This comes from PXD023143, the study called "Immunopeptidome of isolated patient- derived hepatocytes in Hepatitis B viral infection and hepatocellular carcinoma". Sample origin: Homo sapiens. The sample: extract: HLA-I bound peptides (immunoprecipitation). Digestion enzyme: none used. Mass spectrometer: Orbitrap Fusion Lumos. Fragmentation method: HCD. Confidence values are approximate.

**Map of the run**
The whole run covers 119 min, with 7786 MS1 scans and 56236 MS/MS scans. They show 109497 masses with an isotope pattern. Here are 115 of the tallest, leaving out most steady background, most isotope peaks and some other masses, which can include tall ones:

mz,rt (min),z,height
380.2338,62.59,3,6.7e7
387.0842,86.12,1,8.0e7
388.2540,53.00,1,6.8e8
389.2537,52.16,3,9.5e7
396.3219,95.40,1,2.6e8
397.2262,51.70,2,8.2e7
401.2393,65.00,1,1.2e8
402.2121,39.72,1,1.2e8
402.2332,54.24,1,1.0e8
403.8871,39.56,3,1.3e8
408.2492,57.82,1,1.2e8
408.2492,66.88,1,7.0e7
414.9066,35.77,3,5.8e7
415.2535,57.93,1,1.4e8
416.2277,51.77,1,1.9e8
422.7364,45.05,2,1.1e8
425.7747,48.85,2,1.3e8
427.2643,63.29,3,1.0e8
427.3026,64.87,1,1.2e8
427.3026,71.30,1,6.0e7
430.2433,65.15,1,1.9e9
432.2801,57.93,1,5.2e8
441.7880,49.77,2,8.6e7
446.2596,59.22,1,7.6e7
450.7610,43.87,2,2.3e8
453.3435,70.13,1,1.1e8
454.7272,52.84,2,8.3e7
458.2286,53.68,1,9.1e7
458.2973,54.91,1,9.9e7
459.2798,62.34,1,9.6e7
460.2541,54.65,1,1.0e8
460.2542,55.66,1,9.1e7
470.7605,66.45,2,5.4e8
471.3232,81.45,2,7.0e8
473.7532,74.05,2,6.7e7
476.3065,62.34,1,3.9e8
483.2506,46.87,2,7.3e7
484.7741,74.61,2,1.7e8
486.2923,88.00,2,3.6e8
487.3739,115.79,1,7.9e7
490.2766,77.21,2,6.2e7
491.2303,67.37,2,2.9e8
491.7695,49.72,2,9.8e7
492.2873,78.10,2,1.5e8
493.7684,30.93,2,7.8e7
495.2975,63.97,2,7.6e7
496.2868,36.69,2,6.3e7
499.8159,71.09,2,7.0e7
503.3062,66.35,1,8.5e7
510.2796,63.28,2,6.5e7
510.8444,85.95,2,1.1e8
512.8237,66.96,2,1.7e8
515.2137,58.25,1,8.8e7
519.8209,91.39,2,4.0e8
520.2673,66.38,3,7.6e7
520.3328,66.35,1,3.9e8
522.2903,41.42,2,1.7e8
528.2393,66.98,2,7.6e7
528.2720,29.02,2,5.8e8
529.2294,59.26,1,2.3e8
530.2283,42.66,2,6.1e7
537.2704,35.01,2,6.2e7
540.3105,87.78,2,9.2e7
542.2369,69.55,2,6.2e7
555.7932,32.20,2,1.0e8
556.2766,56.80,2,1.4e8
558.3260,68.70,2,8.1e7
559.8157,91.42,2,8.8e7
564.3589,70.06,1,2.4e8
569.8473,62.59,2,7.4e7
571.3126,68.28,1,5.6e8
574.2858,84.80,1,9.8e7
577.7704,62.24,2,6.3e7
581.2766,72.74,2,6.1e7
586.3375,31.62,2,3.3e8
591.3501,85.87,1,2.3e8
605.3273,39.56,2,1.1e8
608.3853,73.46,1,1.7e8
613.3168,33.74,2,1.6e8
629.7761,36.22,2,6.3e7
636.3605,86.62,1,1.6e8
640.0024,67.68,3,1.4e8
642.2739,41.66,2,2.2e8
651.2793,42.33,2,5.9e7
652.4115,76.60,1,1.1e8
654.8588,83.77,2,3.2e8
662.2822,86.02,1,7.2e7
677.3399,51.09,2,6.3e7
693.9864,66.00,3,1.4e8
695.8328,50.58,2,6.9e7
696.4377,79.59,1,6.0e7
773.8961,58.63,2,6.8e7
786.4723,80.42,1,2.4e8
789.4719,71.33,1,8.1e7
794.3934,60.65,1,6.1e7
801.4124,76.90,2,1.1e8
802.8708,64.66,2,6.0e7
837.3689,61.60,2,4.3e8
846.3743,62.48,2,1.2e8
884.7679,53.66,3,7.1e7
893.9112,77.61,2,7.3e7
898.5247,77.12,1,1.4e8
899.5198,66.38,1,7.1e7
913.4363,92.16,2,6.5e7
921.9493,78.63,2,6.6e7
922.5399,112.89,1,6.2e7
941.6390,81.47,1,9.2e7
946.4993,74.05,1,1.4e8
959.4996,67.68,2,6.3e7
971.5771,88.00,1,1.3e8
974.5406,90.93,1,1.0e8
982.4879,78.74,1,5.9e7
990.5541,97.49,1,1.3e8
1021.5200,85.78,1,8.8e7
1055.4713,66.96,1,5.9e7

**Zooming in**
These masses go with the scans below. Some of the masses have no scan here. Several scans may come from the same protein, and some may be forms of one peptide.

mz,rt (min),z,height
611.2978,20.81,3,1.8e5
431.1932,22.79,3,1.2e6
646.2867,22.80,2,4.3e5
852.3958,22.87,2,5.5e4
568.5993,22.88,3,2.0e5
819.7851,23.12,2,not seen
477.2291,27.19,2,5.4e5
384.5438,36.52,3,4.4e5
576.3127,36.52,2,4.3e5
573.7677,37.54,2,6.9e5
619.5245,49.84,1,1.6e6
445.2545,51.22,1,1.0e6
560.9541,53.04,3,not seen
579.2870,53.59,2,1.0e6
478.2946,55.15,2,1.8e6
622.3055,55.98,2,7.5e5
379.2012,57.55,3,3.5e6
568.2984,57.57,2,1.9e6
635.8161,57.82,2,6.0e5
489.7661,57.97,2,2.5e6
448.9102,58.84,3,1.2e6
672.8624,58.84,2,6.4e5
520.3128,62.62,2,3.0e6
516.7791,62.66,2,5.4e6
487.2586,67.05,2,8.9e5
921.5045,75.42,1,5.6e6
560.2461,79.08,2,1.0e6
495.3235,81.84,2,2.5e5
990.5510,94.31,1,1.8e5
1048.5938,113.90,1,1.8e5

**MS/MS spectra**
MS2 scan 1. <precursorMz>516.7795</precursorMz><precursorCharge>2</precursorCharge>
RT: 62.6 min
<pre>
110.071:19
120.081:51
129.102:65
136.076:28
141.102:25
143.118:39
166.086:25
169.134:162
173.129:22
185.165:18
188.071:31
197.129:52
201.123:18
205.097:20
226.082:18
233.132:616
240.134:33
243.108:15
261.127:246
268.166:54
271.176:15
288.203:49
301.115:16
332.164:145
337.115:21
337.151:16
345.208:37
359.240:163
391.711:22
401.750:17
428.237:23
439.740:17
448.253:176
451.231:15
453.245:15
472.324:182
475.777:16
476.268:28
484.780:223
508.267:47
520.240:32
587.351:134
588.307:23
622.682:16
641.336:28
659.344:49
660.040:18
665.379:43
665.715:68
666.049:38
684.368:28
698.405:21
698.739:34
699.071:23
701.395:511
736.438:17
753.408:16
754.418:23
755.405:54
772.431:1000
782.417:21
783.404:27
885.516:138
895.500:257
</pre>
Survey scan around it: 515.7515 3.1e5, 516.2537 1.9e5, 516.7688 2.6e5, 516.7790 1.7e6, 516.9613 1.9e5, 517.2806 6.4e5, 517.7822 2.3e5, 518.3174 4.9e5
Matched peaks: 288.203 y2 +RL | 359.240 y3 +A | 472.324 y4 +I | 587.351 y5 +D | 701.395 y6 +N | 772.431 y7 +A | 885.516 y8 +L | 261.127 b2 +M[+15.9949]L | 332.164 b3 +A | 451.231 b8 2+ | 271.176 y2-NH3 | 684.368 y6-NH3 | 754.418 y7-H2O | 755.405 y7-NH3 | 197.129 b2-CH4SO | 268.166 b3-CH4SO | 233.132 a2 | 484.780 prec-CH4SO 2+ | 508.267 prec-NH3 2+ | 301.115 internal AND
Assignment: M[+15.9949]LANDIARL
Confidence: 0.99
Protein: EH domain-containing protein 1 (EHD1, Q9H4M9)

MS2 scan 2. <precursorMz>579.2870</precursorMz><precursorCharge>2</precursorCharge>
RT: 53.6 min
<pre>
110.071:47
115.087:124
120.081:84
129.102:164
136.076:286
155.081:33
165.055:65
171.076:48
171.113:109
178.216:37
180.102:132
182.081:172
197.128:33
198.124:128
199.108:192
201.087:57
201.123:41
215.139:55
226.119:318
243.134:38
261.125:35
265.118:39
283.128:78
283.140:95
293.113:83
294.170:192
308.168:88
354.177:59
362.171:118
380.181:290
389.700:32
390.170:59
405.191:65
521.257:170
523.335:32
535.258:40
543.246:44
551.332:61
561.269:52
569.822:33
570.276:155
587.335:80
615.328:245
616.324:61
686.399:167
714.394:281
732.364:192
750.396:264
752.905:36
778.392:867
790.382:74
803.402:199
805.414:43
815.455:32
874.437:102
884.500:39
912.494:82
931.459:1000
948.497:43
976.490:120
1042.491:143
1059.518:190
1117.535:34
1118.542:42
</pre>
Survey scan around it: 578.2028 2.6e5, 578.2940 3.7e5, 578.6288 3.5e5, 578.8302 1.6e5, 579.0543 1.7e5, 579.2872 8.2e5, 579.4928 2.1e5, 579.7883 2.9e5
Matched peaks: 182.081 y1 +Y | 283.128 y2 +T | 380.181 y3 +P | 543.246 y4 +Y | 405.191 b3 +RTM[+15.9949] | 615.328 b5 +PI | 308.168 b5 2+ | 778.392 b6 +Y | 389.700 b6 2+ | 976.490 b8 +PT | 265.118 y2-H2O | 362.171 y3-H2O | 551.332 b5-CH4SO | 714.394 b6-CH4SO | 912.494 b8-CH4SO | 587.335 a5 | 750.396 a6 | 948.497 a8 | 570.276 prec-H2O 2+ | 136.076 Imm-Y
Assignment: RTM[+15.9949]PIYPTY
Confidence: 0.95
Protein: NFX1-type zinc finger-containing protein 1 (ZNFX1, Q9P2E3)

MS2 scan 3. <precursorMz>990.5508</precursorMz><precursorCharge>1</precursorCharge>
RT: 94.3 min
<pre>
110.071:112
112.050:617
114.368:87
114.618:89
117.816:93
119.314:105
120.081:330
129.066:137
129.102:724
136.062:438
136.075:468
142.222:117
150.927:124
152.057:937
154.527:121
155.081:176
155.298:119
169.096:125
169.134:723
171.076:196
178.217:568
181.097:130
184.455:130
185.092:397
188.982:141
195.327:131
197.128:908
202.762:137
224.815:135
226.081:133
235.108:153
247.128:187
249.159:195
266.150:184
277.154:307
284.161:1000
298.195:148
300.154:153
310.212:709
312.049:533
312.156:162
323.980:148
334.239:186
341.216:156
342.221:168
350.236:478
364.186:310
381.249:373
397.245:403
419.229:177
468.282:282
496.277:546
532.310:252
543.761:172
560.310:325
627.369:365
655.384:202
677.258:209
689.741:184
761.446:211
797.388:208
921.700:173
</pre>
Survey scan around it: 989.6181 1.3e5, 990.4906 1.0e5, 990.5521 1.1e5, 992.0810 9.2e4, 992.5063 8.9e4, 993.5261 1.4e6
Matched peaks: 247.128 y2 +DL | 627.369 y6 | 277.154 b2 +YL | 364.186 b3 +S | 560.310 b5 +PV | 300.154 y3-H2O | 655.384 b6-H2O | 249.159 a2 | 532.310 a5 | 136.075 Imm-Y
Assignment: YLSPVLADL
Confidence: 0.90
Protein: Ribosome-releasing factor 2, mitochondrial (GFM2, Q969S9)

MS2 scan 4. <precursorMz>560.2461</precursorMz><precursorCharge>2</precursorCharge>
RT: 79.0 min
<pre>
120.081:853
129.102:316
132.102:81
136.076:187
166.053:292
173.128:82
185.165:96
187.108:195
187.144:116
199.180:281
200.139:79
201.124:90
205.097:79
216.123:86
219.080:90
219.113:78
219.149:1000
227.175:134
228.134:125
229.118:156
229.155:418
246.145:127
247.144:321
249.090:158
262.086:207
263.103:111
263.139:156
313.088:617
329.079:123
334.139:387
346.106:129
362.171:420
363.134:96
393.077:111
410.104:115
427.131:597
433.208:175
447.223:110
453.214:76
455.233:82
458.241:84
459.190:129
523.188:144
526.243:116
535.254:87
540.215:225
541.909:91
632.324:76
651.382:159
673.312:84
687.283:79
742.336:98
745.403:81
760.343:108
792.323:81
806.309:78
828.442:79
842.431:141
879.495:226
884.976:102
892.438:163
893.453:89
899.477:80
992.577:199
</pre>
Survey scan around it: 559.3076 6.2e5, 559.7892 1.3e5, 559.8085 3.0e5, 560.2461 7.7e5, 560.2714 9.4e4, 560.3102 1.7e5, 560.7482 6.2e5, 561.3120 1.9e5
Matched peaks: 540.215 y4 | 687.283 y5 +F | 362.171 b3 +M[+15.9949]LT | 433.208 b4 +A | 263.103 y2-NH3 | 523.188 y4-NH3 | 120.081 Imm-F
Assignment: M[+15.9949]LTAFMENF
Confidence: 0.90
Protein: Thyrotropin-releasing hormone-degrading ectoenzyme (TRHDE, Q9UKU6)

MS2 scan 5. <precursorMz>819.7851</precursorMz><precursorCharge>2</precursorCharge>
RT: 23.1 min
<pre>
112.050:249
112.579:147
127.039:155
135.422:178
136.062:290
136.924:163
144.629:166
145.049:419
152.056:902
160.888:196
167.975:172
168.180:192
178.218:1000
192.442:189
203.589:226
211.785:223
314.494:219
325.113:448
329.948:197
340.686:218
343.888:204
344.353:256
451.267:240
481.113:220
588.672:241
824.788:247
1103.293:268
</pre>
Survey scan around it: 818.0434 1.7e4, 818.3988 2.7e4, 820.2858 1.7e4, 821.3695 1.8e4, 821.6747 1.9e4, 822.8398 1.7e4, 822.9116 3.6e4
Matched peaks: none made
Assignment: unidentified

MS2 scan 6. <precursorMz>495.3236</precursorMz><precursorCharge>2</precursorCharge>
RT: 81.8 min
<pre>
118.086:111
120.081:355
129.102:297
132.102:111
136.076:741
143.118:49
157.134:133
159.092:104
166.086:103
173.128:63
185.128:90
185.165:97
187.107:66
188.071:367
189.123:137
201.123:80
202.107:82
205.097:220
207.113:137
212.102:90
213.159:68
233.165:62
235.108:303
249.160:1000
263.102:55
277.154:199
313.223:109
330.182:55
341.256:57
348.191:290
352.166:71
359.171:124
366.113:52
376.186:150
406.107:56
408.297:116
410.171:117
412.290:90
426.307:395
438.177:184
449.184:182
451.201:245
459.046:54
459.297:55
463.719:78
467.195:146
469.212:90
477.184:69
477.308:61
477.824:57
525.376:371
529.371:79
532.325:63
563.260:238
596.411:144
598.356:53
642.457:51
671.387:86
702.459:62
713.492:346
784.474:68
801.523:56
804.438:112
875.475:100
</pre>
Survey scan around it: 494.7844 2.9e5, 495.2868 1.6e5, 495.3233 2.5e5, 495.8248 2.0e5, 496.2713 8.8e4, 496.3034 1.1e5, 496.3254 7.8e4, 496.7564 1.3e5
Matched peaks: 118.086 y1 +V | 189.123 y2 +A | 529.371 y5 +KLV | 642.457 y6 +L | 713.492 y7 +A | 277.154 b2 +YI | 348.191 b3 +A | 702.459 b6 +LKL | 801.523 b7 +V | 330.182 b3-H2O | 249.160 a2 | 341.256 internal KLV | 412.290 internal KLVA | 136.076 Imm-Y
Assignment: YIALKLVAV
Confidence: 0.99
Protein: RalBP1-associated Eps domain-containing protein 1 (REPS1, Q96D71)
Probably mixed in: IAKIPNFW, 2+, precursor 494.78. Ions: 185.128 b2 | 205.097 y1 | 313.223 b3 | 352.166 y2 | 426.307 b4 | 563.260 y4 | 784.474 b7 | 804.438 y6 | 875.475 y7

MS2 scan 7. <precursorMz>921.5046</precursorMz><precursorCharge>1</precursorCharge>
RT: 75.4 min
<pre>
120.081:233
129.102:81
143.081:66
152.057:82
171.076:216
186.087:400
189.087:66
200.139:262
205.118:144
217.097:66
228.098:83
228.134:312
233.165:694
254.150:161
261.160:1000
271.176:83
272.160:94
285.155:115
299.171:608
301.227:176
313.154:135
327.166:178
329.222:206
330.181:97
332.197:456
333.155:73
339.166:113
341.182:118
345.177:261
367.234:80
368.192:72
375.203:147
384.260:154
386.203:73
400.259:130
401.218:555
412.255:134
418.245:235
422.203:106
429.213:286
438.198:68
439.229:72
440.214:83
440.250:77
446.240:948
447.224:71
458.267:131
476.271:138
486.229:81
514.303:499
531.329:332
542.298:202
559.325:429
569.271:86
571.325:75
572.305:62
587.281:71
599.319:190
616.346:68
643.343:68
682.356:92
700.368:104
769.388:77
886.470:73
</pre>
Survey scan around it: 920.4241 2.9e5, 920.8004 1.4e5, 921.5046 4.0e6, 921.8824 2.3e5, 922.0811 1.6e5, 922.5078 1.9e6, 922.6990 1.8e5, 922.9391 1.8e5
Matched peaks: 205.118 y2 +SV | 476.271 y5 +IGT | 261.160 b2 +FL | 332.197 b3 +A | 446.240 b4 +N | 559.325 b5 +I | 616.346 b6 +G | 345.177 y4-H2O | 572.305 y6-H2O | 643.343 y7-H2O | 429.213 b4-NH3 | 542.298 b5-NH3 | 599.319 b6-NH3 | 700.368 b7-NH3 | 233.165 a2 | 418.245 a4 | 531.329 a5 | 171.076 internal TS-H2O | 186.087 internal AN | 189.087 internal TS | 200.139 internal NI-CO | 228.134 internal NI | 254.150 internal IGT-H2O | 272.160 internal IGT | 285.155 internal NIG | 299.171 internal LAN | 386.203 internal NIGT | 412.255 internal LANI | 120.081 Imm-F
Assignment: FLANIGTSV
Confidence: 0.99
Protein: DCC-interacting protein 13-alpha (APPL1, Q9UKG1)

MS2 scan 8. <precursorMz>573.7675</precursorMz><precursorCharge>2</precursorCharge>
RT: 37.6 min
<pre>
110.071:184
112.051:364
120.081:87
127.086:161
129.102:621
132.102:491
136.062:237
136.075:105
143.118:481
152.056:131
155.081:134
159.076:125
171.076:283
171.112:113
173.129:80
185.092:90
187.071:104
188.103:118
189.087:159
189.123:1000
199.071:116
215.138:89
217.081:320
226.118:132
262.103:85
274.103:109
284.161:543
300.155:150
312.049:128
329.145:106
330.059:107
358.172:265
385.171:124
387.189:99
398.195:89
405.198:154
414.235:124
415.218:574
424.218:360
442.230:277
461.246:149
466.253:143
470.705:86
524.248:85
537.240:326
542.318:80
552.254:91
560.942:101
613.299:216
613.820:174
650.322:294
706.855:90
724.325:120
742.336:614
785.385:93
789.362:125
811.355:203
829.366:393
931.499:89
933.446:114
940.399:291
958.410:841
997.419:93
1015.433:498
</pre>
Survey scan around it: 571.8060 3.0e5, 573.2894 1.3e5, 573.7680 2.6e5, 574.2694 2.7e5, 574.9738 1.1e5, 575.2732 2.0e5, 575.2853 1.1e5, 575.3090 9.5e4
Matched peaks: 132.102 y1 +L | 189.123 y2 +G | 405.198 y4 +SE | 789.362 y8 | 358.172 b3 +KND | 613.299 b6 +PSA | 742.336 b7 +E | 829.366 b8 +S | 958.410 b9 +E | 1015.433 b10 +G | 171.112 y2-H2O | 300.155 y3-H2O | 387.189 y4-H2O | 226.118 b2-NH3 | 524.248 b5-H2O | 724.325 b7-H2O | 811.355 b8-H2O | 940.399 b9-H2O | 470.705 b9-H2O 2+ | 997.419 b10-H2O | 159.076 internal SA | 185.092 internal PS | 187.071 internal EG | 189.087 internal ES-CO | 199.071 internal ES-H2O | 217.081 internal ES | 274.103 internal SEG | 385.171 internal PSAE
Assignment: KNDPSAESEGL
Confidence: 0.99
Protein: Corrinoid adenosyltransferase MMAB (MMAB, Q96EY8)

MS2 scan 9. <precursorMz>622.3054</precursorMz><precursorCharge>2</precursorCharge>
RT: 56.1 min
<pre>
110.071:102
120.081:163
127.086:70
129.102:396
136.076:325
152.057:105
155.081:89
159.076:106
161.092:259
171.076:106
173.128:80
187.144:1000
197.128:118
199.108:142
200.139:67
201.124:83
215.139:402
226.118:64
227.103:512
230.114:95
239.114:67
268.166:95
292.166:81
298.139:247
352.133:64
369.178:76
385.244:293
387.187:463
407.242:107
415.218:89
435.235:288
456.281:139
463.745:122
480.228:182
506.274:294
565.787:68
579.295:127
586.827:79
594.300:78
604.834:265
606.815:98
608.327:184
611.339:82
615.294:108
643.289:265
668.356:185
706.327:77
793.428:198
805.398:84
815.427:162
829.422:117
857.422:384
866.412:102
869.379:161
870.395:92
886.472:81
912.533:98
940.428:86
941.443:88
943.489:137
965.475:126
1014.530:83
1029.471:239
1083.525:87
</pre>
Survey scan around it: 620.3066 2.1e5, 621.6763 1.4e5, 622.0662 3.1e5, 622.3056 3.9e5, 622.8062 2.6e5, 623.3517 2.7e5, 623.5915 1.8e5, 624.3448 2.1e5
Matched peaks: 161.092 y2 +AA | 387.187 y4 +PE | 866.412 y8 | 1029.471 y9 +Y | 215.139 b2 +TL | 857.422 b7 | 1083.525 b9 +PE | 369.178 y4-H2O | 965.475 y9-CH4SO | 197.128 b2-H2O | 793.428 b7-CH4SO | 187.144 a2 | 829.422 a7 | 298.139 internal PEA | 352.133 internal M[+15.9949]GF | 480.228 internal KM[+15.9949]GF | 120.081 Imm-F | 136.076 Imm-Y
Assignment: TLYKM[+15.9949]GFPEAA
Confidence: 0.85
Protein: Sterol carrier protein 2 (SCP2, P22307)

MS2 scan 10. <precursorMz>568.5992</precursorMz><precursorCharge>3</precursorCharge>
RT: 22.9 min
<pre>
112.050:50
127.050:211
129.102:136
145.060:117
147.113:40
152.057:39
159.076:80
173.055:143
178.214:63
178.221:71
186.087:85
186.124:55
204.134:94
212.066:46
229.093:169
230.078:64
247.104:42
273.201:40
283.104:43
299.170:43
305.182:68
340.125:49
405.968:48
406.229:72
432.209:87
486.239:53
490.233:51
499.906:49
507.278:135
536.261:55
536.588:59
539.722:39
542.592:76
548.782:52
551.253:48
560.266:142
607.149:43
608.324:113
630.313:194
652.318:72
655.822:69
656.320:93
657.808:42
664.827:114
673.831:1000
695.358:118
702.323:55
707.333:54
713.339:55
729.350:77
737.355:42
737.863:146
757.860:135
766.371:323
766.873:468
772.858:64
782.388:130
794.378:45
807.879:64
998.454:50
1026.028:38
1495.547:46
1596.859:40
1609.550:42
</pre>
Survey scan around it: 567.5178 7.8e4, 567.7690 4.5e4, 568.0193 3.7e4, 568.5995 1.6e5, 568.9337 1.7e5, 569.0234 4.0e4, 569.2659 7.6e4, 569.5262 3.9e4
Matched peaks: 147.113 y1 +K | 204.134 y2 +G | 305.182 y3 +T | 406.229 y4 +T | 507.278 y5 +T | 608.324 y6 +T | 695.358 y7 +S | 782.388 y8 +S | 548.782 y11 2+ +RGT | 630.313 y12 2+ +Y | 673.831 y13 2+ +S | 737.863 y14 2+ +Q | 766.371 y15 2+ +G | 173.055 b2 +GD | 230.078 b3 +G | 129.102 y1-H2O | 186.124 y2-H2O | 664.827 y13-H2O 2+ | 729.350 y14-NH3 2+ | 757.860 y15-NH3 2+ | 212.066 b3-H2O | 340.125 b4-H2O | 145.060 a2 | 159.076 internal GT | 186.087 internal GQ | 766.873 y15 2+ isotope
Assignment: GDGQSYRGTSSTTTTGK
Confidence: 0.99
Protein: Plasminogen (PLG, P00747)

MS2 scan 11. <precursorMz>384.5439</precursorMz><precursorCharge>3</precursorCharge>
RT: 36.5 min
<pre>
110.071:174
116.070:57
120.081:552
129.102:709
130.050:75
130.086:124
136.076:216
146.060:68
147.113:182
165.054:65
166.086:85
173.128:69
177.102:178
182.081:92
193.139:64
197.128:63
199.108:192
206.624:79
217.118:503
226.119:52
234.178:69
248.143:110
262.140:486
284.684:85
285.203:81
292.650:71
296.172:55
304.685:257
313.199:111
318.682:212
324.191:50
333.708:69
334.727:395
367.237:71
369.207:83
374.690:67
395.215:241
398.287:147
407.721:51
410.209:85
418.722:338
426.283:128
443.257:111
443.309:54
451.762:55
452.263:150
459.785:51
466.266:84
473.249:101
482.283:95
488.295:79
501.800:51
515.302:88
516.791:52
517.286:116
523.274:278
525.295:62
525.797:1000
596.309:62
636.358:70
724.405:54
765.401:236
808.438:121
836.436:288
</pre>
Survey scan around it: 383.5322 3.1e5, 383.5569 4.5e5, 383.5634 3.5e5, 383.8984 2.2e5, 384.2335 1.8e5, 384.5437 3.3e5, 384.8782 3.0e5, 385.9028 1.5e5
Matched peaks: 217.118 y2 +PT | 395.215 b3 +RTH | 523.274 b4 +Q | 262.140 b4 2+ | 636.358 b5 +I | 318.682 b5 2+ | 765.401 b6 +E | 836.436 b7 +A | 418.722 b7 2+ | 199.108 y2-H2O | 374.690 b6-NH3 2+ | 410.209 b7-NH3 2+ | 808.438 a7 | 110.071 Imm-H
Assignment: RTHQIEAVPT
Confidence: 0.99
Protein: Sterol carrier protein 2 (SCP2, P22307)

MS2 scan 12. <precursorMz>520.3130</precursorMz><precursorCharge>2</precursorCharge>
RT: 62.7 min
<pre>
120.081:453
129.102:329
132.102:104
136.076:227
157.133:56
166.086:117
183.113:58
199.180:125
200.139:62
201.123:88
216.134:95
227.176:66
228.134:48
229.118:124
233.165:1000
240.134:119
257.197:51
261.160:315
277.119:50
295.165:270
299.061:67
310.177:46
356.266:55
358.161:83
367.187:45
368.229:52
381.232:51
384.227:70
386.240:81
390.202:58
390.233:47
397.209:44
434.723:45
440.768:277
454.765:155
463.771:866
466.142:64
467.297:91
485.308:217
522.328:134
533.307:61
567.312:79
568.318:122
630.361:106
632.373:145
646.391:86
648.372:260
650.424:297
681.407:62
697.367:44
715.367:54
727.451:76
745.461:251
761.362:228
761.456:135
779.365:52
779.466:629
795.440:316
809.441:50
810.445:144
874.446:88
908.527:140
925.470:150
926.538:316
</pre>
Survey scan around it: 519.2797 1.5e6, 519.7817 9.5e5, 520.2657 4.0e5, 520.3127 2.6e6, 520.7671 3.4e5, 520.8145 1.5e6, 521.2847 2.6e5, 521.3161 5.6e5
Matched peaks: 132.102 y1 +L | 295.165 y2 +Y | 522.328 y4 +KV | 650.424 y5 +K | 779.466 y6 +E | 390.233 y6 2+ | 926.538 y7 +F | 463.771 y7 2+ | 261.160 b2 +LF | 390.202 b3 +E | 646.391 b5 +KK | 745.461 b6 +V | 908.527 b7 +Y | 454.765 b7 2+ | 761.456 y6-H2O | 381.232 y6-H2O 2+ | 727.451 b6-H2O | 233.165 a2 | 257.197 internal KK | 277.119 internal FE | 356.266 internal KKV | 368.229 internal EKK-H2O | 386.240 internal EKK | 485.308 internal EKKV | 533.307 internal FEKK | 120.081 Imm-F | 136.076 Imm-Y
Assignment: LFEKKVYL
Confidence: 0.99
Protein: Plasminogen (PLG, P00747)
Probably mixed in: LDELGLSKY, 2+, precursor 519.28. Ions: 229.118 b2 | 310.177 y2 | 358.161 b3 | 397.209 y3 | 567.312 y5 | 809.441 y7

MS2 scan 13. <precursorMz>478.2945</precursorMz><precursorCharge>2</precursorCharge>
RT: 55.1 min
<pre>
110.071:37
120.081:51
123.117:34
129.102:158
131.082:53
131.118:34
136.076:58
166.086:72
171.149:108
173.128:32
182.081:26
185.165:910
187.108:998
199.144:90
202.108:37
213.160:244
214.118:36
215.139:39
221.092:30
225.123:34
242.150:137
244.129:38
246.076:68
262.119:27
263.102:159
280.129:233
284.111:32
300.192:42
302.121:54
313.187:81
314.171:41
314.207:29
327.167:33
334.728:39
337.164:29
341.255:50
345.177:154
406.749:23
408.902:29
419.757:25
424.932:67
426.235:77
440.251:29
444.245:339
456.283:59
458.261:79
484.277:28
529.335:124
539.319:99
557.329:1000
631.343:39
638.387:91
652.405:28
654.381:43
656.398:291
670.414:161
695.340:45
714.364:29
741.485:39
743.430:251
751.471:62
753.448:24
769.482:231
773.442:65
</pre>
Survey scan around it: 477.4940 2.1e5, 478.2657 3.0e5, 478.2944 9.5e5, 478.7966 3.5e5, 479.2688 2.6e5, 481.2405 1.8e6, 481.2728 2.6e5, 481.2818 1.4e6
Matched peaks: 187.108 y2 +PA | 300.192 y3 +I | 743.430 y7 | 213.160 b2 +VI | 314.207 b3 +T | 557.329 b5 +DK | 656.398 b6 +V | 769.482 b7 +I | 419.757 y8-H2O 2+ | 539.319 b5-H2O | 638.387 b6-H2O | 751.471 b7-H2O | 185.165 a2 | 529.335 a5 | 741.485 a7 | 215.139 internal IT | 244.129 internal DK | 327.167 internal TDK-H2O | 341.255 internal KVI | 345.177 internal TDK | 444.245 internal TDKV | 456.283 internal DKVI | 458.261 internal ITDK
Assignment: VITDKVIPA
Confidence: 0.98
Protein: Plasminogen (PLG, P00747)

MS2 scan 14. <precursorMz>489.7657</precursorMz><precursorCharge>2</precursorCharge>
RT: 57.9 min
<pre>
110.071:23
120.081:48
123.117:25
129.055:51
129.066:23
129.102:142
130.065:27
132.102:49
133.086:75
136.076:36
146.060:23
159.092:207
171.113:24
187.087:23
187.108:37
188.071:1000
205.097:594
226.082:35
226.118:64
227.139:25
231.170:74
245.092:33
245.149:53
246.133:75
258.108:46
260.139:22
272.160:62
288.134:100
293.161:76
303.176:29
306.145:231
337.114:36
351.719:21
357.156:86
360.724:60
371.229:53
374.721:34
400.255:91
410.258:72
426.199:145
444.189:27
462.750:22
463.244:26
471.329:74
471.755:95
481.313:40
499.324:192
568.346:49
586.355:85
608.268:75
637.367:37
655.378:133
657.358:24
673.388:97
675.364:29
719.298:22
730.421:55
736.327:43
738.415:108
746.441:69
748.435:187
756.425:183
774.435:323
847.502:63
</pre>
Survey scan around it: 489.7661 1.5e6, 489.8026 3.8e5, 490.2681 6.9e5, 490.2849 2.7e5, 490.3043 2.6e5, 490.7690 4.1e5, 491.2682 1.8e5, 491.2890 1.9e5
Matched peaks: 205.097 y1 +W | 306.145 y2 +T | 400.255 b4 | 499.324 b5 +V | 586.355 b6 +S | 673.388 b7 +S | 774.435 b8 +T | 187.087 y1-H2O | 288.134 y2-H2O | 481.313 b5-H2O | 568.346 b6-H2O | 655.378 b7-H2O | 756.425 b8-H2O | 471.329 a5 | 746.441 a8 | 272.160 internal TGL | 371.229 internal TGLV | 159.092 Imm-W
Assignment: KTGLVSSTW
Confidence: 0.95
Protein: DCC-interacting protein 13-alpha (APPL1, Q9UKG1)

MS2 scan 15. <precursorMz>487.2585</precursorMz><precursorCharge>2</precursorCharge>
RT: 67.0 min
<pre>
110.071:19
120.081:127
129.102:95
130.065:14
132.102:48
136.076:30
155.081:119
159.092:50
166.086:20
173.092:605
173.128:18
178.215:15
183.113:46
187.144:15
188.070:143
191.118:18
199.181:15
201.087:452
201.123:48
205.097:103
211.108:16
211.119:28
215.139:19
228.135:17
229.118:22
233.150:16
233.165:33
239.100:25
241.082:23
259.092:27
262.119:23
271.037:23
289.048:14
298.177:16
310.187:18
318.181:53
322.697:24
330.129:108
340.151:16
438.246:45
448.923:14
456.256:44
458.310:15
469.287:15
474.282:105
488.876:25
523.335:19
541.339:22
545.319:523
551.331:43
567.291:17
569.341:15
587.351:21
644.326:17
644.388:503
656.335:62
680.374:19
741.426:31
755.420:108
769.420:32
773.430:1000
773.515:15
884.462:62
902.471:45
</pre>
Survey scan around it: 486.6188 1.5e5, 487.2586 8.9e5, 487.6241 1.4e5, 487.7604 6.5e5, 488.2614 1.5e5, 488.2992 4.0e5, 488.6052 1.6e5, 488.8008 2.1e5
Matched peaks: 205.097 y1 +W | 318.181 y2 +L | 474.282 y3 +R | 545.319 y4 +A | 644.388 y5 +V | 322.697 y5 2+ | 773.430 y6 +E | 902.471 y7 +E | 201.087 b2 +AE | 330.129 b3 +E | 656.335 b6 +VAR | 769.420 b7 +L | 755.420 y6-H2O | 884.462 y7-H2O | 173.092 a2 | 741.426 a7 | 201.123 internal EV-CO | 211.108 internal EV-H2O | 229.118 internal EV | 241.082 internal EE-H2O | 259.092 internal EE | 456.256 internal EVAR | 159.092 Imm-W
Assignment: AEEVARLW
Confidence: 0.99
Protein: ETS domain-containing protein Elk-4 (ELK4, P28324) (or a close relative)

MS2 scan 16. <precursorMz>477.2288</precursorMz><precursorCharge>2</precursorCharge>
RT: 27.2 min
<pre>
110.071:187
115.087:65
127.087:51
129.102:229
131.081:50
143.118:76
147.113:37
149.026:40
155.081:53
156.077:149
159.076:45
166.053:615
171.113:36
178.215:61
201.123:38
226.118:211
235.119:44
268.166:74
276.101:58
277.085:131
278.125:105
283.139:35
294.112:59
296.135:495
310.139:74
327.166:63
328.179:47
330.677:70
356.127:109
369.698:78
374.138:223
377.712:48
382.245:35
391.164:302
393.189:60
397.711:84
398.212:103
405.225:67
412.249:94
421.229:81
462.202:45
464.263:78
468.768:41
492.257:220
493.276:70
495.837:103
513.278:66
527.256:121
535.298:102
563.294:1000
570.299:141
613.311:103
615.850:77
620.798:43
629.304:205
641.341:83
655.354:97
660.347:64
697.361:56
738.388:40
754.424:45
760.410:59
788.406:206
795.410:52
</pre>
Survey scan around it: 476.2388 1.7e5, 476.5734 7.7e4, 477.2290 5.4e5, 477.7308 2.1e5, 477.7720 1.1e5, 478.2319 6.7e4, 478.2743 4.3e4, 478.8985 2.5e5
Matched peaks: 166.053 y1 +M[+15.9949] | 294.112 y2 +Q | 391.164 y3 +P | 462.202 y4 +A | 159.076 b2 +SA | 296.135 b3 +H | 393.189 b4 +P | 492.257 b5 +V | 563.294 b6 +A | 660.347 b7 +P | 330.677 b7 2+ | 788.406 b8 +Q | 276.101 y2-H2O | 277.085 y2-NH3 | 327.166 y3-CH4SO | 374.138 y3-NH3 | 278.125 b3-H2O | 131.081 a2 | 464.263 a5 | 535.298 a6 | 760.410 a8 | 143.118 internal VA-CO | 171.113 internal VA | 226.118 internal PQ | 235.119 internal HP | 268.166 internal PVA | 405.225 internal AHPV | 493.276 internal PVAPQ | 110.071 Imm-H
Assignment: SAHPVAPQM[+15.9949]
Confidence: 0.99
Protein: Sterol carrier protein 2 (SCP2, P22307)

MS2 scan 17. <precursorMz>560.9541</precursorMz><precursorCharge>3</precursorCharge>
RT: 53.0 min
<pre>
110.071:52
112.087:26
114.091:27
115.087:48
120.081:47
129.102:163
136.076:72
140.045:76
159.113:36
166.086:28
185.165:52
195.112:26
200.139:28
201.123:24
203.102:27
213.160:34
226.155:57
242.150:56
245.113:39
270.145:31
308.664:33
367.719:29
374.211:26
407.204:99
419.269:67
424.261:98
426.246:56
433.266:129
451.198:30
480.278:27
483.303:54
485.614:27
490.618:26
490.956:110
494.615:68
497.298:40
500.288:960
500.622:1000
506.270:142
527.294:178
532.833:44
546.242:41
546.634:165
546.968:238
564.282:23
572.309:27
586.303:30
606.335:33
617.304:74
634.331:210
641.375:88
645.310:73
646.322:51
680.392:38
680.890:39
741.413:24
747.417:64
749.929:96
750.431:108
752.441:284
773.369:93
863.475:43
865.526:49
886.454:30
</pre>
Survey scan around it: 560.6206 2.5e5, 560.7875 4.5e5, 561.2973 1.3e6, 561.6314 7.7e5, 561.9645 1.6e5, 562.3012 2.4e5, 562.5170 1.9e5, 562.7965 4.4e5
Matched peaks: none made
Assignment: unidentified

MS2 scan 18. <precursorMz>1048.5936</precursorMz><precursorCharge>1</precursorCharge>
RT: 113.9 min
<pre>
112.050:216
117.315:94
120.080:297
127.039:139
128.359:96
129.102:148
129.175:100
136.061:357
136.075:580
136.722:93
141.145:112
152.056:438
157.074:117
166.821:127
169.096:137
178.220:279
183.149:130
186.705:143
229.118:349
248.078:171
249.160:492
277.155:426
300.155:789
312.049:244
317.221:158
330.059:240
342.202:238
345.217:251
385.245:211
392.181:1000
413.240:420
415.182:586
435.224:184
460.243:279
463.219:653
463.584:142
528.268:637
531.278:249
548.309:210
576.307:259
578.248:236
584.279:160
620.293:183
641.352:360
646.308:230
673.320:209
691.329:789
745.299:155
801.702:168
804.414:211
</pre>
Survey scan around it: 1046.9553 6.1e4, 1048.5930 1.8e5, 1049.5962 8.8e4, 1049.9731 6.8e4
Matched peaks: 277.155 b2 +YL | 392.181 b3 +D | 463.219 b4 +A | 576.307 b5 +L | 691.329 b6 +D | 804.414 b7 +L | 673.320 b6-H2O | 249.160 a2 | 435.224 a4 | 548.309 a5 | 300.155 internal LDA | 342.202 internal LDL | 413.240 internal LDAL | 415.182 internal DALD | 136.075 Imm-Y
Assignment: YLDALDLLI
Confidence: 0.99
Protein: Cytochrome P450 26B1 (CYP26B1, Q9NR63)

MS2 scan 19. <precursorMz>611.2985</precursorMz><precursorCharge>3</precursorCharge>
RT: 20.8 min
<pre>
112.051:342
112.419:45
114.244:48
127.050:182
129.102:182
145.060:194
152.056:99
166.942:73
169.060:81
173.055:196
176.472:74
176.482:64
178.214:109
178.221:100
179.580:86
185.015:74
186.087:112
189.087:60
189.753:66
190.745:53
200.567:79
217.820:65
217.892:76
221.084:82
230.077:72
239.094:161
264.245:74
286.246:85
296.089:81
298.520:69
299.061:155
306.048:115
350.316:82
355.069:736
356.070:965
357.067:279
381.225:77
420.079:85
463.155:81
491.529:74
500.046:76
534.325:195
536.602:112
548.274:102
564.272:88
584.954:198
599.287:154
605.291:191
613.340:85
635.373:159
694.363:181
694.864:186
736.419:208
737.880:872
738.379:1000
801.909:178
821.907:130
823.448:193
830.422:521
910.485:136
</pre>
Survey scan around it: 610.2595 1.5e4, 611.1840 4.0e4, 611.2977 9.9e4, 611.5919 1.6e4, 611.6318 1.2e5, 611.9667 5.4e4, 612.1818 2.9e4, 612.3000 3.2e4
Compared with scan 10, the neutral mass is about 128.10 Da heavier. Recurring here: scan 10's b2 and b3. Shifted by that mass: that scan's y4 to 534.325 (y5 here), y5 to 635.373 (y6 here), y6 to 736.419 (y7 here), y7 to 823.448 (y8 here), y8 to 910.485 (y9 here).
Matched peaks: 534.325 y5 | 635.373 y6 +T | 736.419 y7 +T | 823.448 y8 +S | 910.485 y9 +S | 694.363 y13 2+ | 737.880 y14 2+ +S | 801.909 y15 2+ +Q | 830.422 y16 2+ +G | 173.055 b2 +GD | 230.077 b3 +G | 129.102 y1-H2O | 821.907 y16-NH3 2+ | 145.060 a2 | 605.291 prec-H2O 3+ | 694.864 y13 2+ isotope | 738.379 y14 2+ isotope
Assignment: GDGQSYRGTSSTTTTGKK
Confidence: 0.99
Protein: Plasminogen (PLG, P00747)

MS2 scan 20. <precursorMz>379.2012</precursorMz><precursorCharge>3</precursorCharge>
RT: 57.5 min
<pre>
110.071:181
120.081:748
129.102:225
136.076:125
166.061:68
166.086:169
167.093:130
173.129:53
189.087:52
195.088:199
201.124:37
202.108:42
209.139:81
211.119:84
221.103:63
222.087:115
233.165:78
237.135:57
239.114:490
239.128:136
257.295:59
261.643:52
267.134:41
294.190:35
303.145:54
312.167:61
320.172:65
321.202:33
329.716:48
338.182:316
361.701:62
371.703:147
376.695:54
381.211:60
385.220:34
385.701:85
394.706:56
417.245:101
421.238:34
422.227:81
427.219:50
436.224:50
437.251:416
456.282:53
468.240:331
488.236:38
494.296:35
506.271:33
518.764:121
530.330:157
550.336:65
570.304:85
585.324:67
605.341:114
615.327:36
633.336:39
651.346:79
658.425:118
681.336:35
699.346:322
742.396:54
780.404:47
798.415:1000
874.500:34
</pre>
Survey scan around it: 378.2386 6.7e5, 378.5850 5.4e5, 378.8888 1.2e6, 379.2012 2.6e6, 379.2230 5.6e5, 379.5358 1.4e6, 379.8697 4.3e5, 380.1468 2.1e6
Matched peaks: 166.086 y1 +F | 267.134 y2 +T | 570.304 y4 +RF | 699.346 y5 +E | 798.415 y6 +V | 468.240 y7 2+ +H | 518.764 y8 2+ +T | 201.124 b2 +VT | 338.182 b3 +H | 437.251 b4 +V | 361.701 b6 2+ +ER | 681.336 y5-H2O | 780.404 y6-H2O | 320.172 b3-H2O | 173.129 a2 | 209.139 internal HV-CO | 211.119 internal TH-CO | 221.103 internal TH-H2O | 237.135 internal HV | 239.114 internal TH | 385.220 internal VER | 110.071 Imm-H | 120.081 Imm-F
Assignment: VTHVERFTF
Confidence: 0.99
Protein: Signal-induced proliferation-associated protein 1 (SIPA1, Q96FS4)

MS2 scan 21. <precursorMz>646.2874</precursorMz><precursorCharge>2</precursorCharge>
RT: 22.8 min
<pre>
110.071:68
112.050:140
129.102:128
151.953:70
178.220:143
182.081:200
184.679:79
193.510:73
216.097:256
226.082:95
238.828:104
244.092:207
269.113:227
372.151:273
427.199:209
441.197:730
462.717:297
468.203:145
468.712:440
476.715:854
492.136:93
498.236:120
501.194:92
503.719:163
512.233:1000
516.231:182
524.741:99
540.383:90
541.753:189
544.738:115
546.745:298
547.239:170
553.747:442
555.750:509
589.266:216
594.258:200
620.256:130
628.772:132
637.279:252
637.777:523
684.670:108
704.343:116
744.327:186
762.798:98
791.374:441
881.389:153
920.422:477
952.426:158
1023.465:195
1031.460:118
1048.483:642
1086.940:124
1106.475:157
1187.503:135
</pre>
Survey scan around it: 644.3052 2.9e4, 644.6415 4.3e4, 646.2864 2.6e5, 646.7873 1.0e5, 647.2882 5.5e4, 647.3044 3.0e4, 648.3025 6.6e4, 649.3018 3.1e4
Matched peaks: 182.081 y1 +Y | 269.113 y2 +S | 704.343 y6 | 791.374 y7 +S | 920.422 y8 +E | 1048.483 y9 +Q | 524.741 y9 2+ | 589.266 y10 2+ +E | 244.092 b2 +NE | 372.151 b3 +Q | 501.194 b4 +E | 744.327 b6 +SR | 881.389 b7 +H | 441.197 b7 2+ | 952.426 b8 +A | 476.715 b8 2+ | 1023.465 b9 +A | 512.233 b9 2+ | 555.750 b10 2+ +S | 1031.460 y9-NH3 | 516.231 y9-NH3 2+ | 226.082 b2-H2O | 468.203 b8-NH3 2+ | 503.719 b9-NH3 2+ | 546.745 b10-H2O 2+ | 547.239 b10-NH3 2+ | 216.097 a2 | 637.279 prec-H2O 2+ | 637.777 prec-NH3 2+ | 110.071 Imm-H
Assignment: NEQESRHAASY
Confidence: 0.99
Protein: RalBP1-associated Eps domain-containing protein 1 (REPS1, Q96D71)

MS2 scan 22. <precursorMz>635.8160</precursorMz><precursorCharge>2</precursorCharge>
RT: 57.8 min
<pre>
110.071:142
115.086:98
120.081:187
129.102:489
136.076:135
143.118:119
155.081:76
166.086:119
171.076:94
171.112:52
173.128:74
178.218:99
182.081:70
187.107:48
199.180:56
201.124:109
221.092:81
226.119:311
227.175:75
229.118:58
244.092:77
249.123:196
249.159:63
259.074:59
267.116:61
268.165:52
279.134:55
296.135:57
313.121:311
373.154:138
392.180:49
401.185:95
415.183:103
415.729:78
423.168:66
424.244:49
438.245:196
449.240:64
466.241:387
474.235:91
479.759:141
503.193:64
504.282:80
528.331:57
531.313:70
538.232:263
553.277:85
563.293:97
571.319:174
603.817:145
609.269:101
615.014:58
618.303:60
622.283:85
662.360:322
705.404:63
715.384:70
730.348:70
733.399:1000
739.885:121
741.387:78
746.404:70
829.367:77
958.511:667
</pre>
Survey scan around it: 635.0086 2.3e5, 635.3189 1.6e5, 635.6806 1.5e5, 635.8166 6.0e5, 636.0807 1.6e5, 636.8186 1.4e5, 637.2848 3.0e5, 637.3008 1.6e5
Matched peaks: 166.086 y1 +F | 313.121 y2 +M[+15.9949] | 538.232 y4 +PQ | 609.269 y5 +A | 171.112 b2 +GL | 466.241 b5 +SAH | 563.293 b6 +P | 662.360 b7 +V | 733.399 b8 +A | 415.729 b9 2+ +P | 958.511 b10 +Q | 479.759 b10 2+ | 553.277 b11 2+ +M[+15.9949] | 249.123 y2-CH4SO | 423.168 y3-H2O | 474.235 y4-CH4SO | 715.384 b8-H2O | 143.118 a2 | 438.245 a5 | 705.404 a8 | 603.817 prec-CH4SO 2+ | 173.128 internal LS-CO | 201.124 internal LS | 226.119 internal PQ | 268.165 internal PVA | 296.135 internal SAH | 373.154 internal PQM[+15.9949] | 110.071 Imm-H | 120.081 Imm-F
Assignment: GLSAHPVAPQM[+15.9949]F
Confidence: 0.99
Protein: Sterol carrier protein 2 (SCP2, P22307)

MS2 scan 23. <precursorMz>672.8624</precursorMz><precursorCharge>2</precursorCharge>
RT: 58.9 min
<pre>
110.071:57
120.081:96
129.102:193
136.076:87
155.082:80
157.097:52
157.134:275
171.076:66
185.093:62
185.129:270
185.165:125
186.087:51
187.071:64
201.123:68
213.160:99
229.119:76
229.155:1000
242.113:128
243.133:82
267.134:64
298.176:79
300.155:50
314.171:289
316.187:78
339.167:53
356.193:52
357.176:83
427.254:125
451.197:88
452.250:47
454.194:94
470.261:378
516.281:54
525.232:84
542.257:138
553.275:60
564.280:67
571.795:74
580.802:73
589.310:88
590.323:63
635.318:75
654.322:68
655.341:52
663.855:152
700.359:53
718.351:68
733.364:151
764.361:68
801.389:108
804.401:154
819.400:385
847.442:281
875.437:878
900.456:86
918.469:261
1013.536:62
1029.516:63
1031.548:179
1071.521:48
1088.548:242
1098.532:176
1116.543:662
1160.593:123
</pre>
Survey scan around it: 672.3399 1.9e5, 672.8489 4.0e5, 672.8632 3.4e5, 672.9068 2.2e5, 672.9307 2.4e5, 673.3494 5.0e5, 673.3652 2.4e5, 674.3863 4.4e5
Matched peaks: 267.134 y2 +TF | 589.310 y5 +KGH | 718.351 y6 +E | 819.400 y7 +T | 918.469 y8 +V | 1031.548 y9 +L | 516.281 y9 2+ | 1160.593 y10 +E | 580.802 y10 2+ | 185.129 b2 +AL | 314.171 b3 +E | 427.254 b4 +L | 590.323 b11 2+ | 801.389 y7-H2O | 900.456 y8-H2O | 1013.536 y9-H2O | 571.795 y10-H2O 2+ | 157.134 a2 | 663.855 prec-H2O 2+ | 110.071 Imm-H | 120.081 Imm-F
Assignment: ALELVTEKGHTF
Confidence: 0.99
Protein: Corrinoid adenosyltransferase MMAB (MMAB, Q96EY8)

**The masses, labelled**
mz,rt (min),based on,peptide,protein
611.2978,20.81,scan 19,GDGQSYRGTSSTTTTGKK,PLG
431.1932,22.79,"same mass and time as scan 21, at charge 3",NEQESRHAASY,REPS1
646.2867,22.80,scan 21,NEQESRHAASY,REPS1
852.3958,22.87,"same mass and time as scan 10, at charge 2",GDGQSYRGTSSTTTTGK,PLG
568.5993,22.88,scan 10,GDGQSYRGTSSTTTTGK,PLG
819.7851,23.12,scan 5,unlabelled,-
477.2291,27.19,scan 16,SAHPVAPQM[+15.9949],SCP2
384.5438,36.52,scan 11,RTHQIEAVPT,SCP2
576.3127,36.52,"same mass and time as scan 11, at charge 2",RTHQIEAVPT,SCP2
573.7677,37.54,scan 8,KNDPSAESEGL,MMAB
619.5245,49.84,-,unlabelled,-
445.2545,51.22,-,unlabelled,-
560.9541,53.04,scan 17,unlabelled,-
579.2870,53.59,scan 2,RTM[+15.9949]PIYPTY,ZNFX1
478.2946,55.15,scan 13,VITDKVIPA,PLG
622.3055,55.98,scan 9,TLYKM[+15.9949]GFPEAA,SCP2
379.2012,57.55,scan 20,VTHVERFTF,SIPA1
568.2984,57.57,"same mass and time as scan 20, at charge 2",VTHVERFTF,SIPA1
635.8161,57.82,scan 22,GLSAHPVAPQM[+15.9949]F,SCP2
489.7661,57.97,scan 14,KTGLVSSTW,APPL1
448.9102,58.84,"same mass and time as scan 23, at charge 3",ALELVTEKGHTF,MMAB
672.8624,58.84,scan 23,ALELVTEKGHTF,MMAB
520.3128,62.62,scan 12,LFEKKVYL,PLG
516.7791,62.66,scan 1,M[+15.9949]LANDIARL,EHD1
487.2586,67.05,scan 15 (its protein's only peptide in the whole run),AEEVARLW,ELK4 (or a close relative) (rests on one peptide)
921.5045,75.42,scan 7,FLANIGTSV,APPL1
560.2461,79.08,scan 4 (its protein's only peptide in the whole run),M[+15.9949]LTAFMENF,TRHDE (rests on one peptide)
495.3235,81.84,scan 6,YIALKLVAV,REPS1
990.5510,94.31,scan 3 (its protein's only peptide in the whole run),YLSPVLADL,GFM2 (rests on one peptide)
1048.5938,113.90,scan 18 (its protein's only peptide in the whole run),YLDALDLLI,CYP26B1 (rests on one peptide)

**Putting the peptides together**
- Scans 6 and 21: 2 peptides of RalBP1-associated Eps domain-containing protein 1 (REPS1, Q96D71). These scans cover residues 70-78 and 106-116 of its 796 residues.
- Scans 7 and 14: 2 peptides of DCC-interacting protein 13-alpha (APPL1, Q9UKG1). These scans cover residues 225-233 and 289-297 of its 709 residues.
- Scans 8 and 23: 2 peptides of Corrinoid adenosyltransferase MMAB (MMAB, Q96EY8). These scans cover residues 99-110 and 240-250 of its 250 residues.
- Scans 9, 11, 16 and 22: 4 peptides of Sterol carrier protein 2 (SCP2, P22307). These scans cover residues 152-163, 401-411 and 415-424 of its 547 residues.
- Scans 10, 12, 13 and 19: 4 peptides of Plasminogen (PLG, P00747). These scans cover residues 93-100, 380-397 and 676-684 of its 810 residues.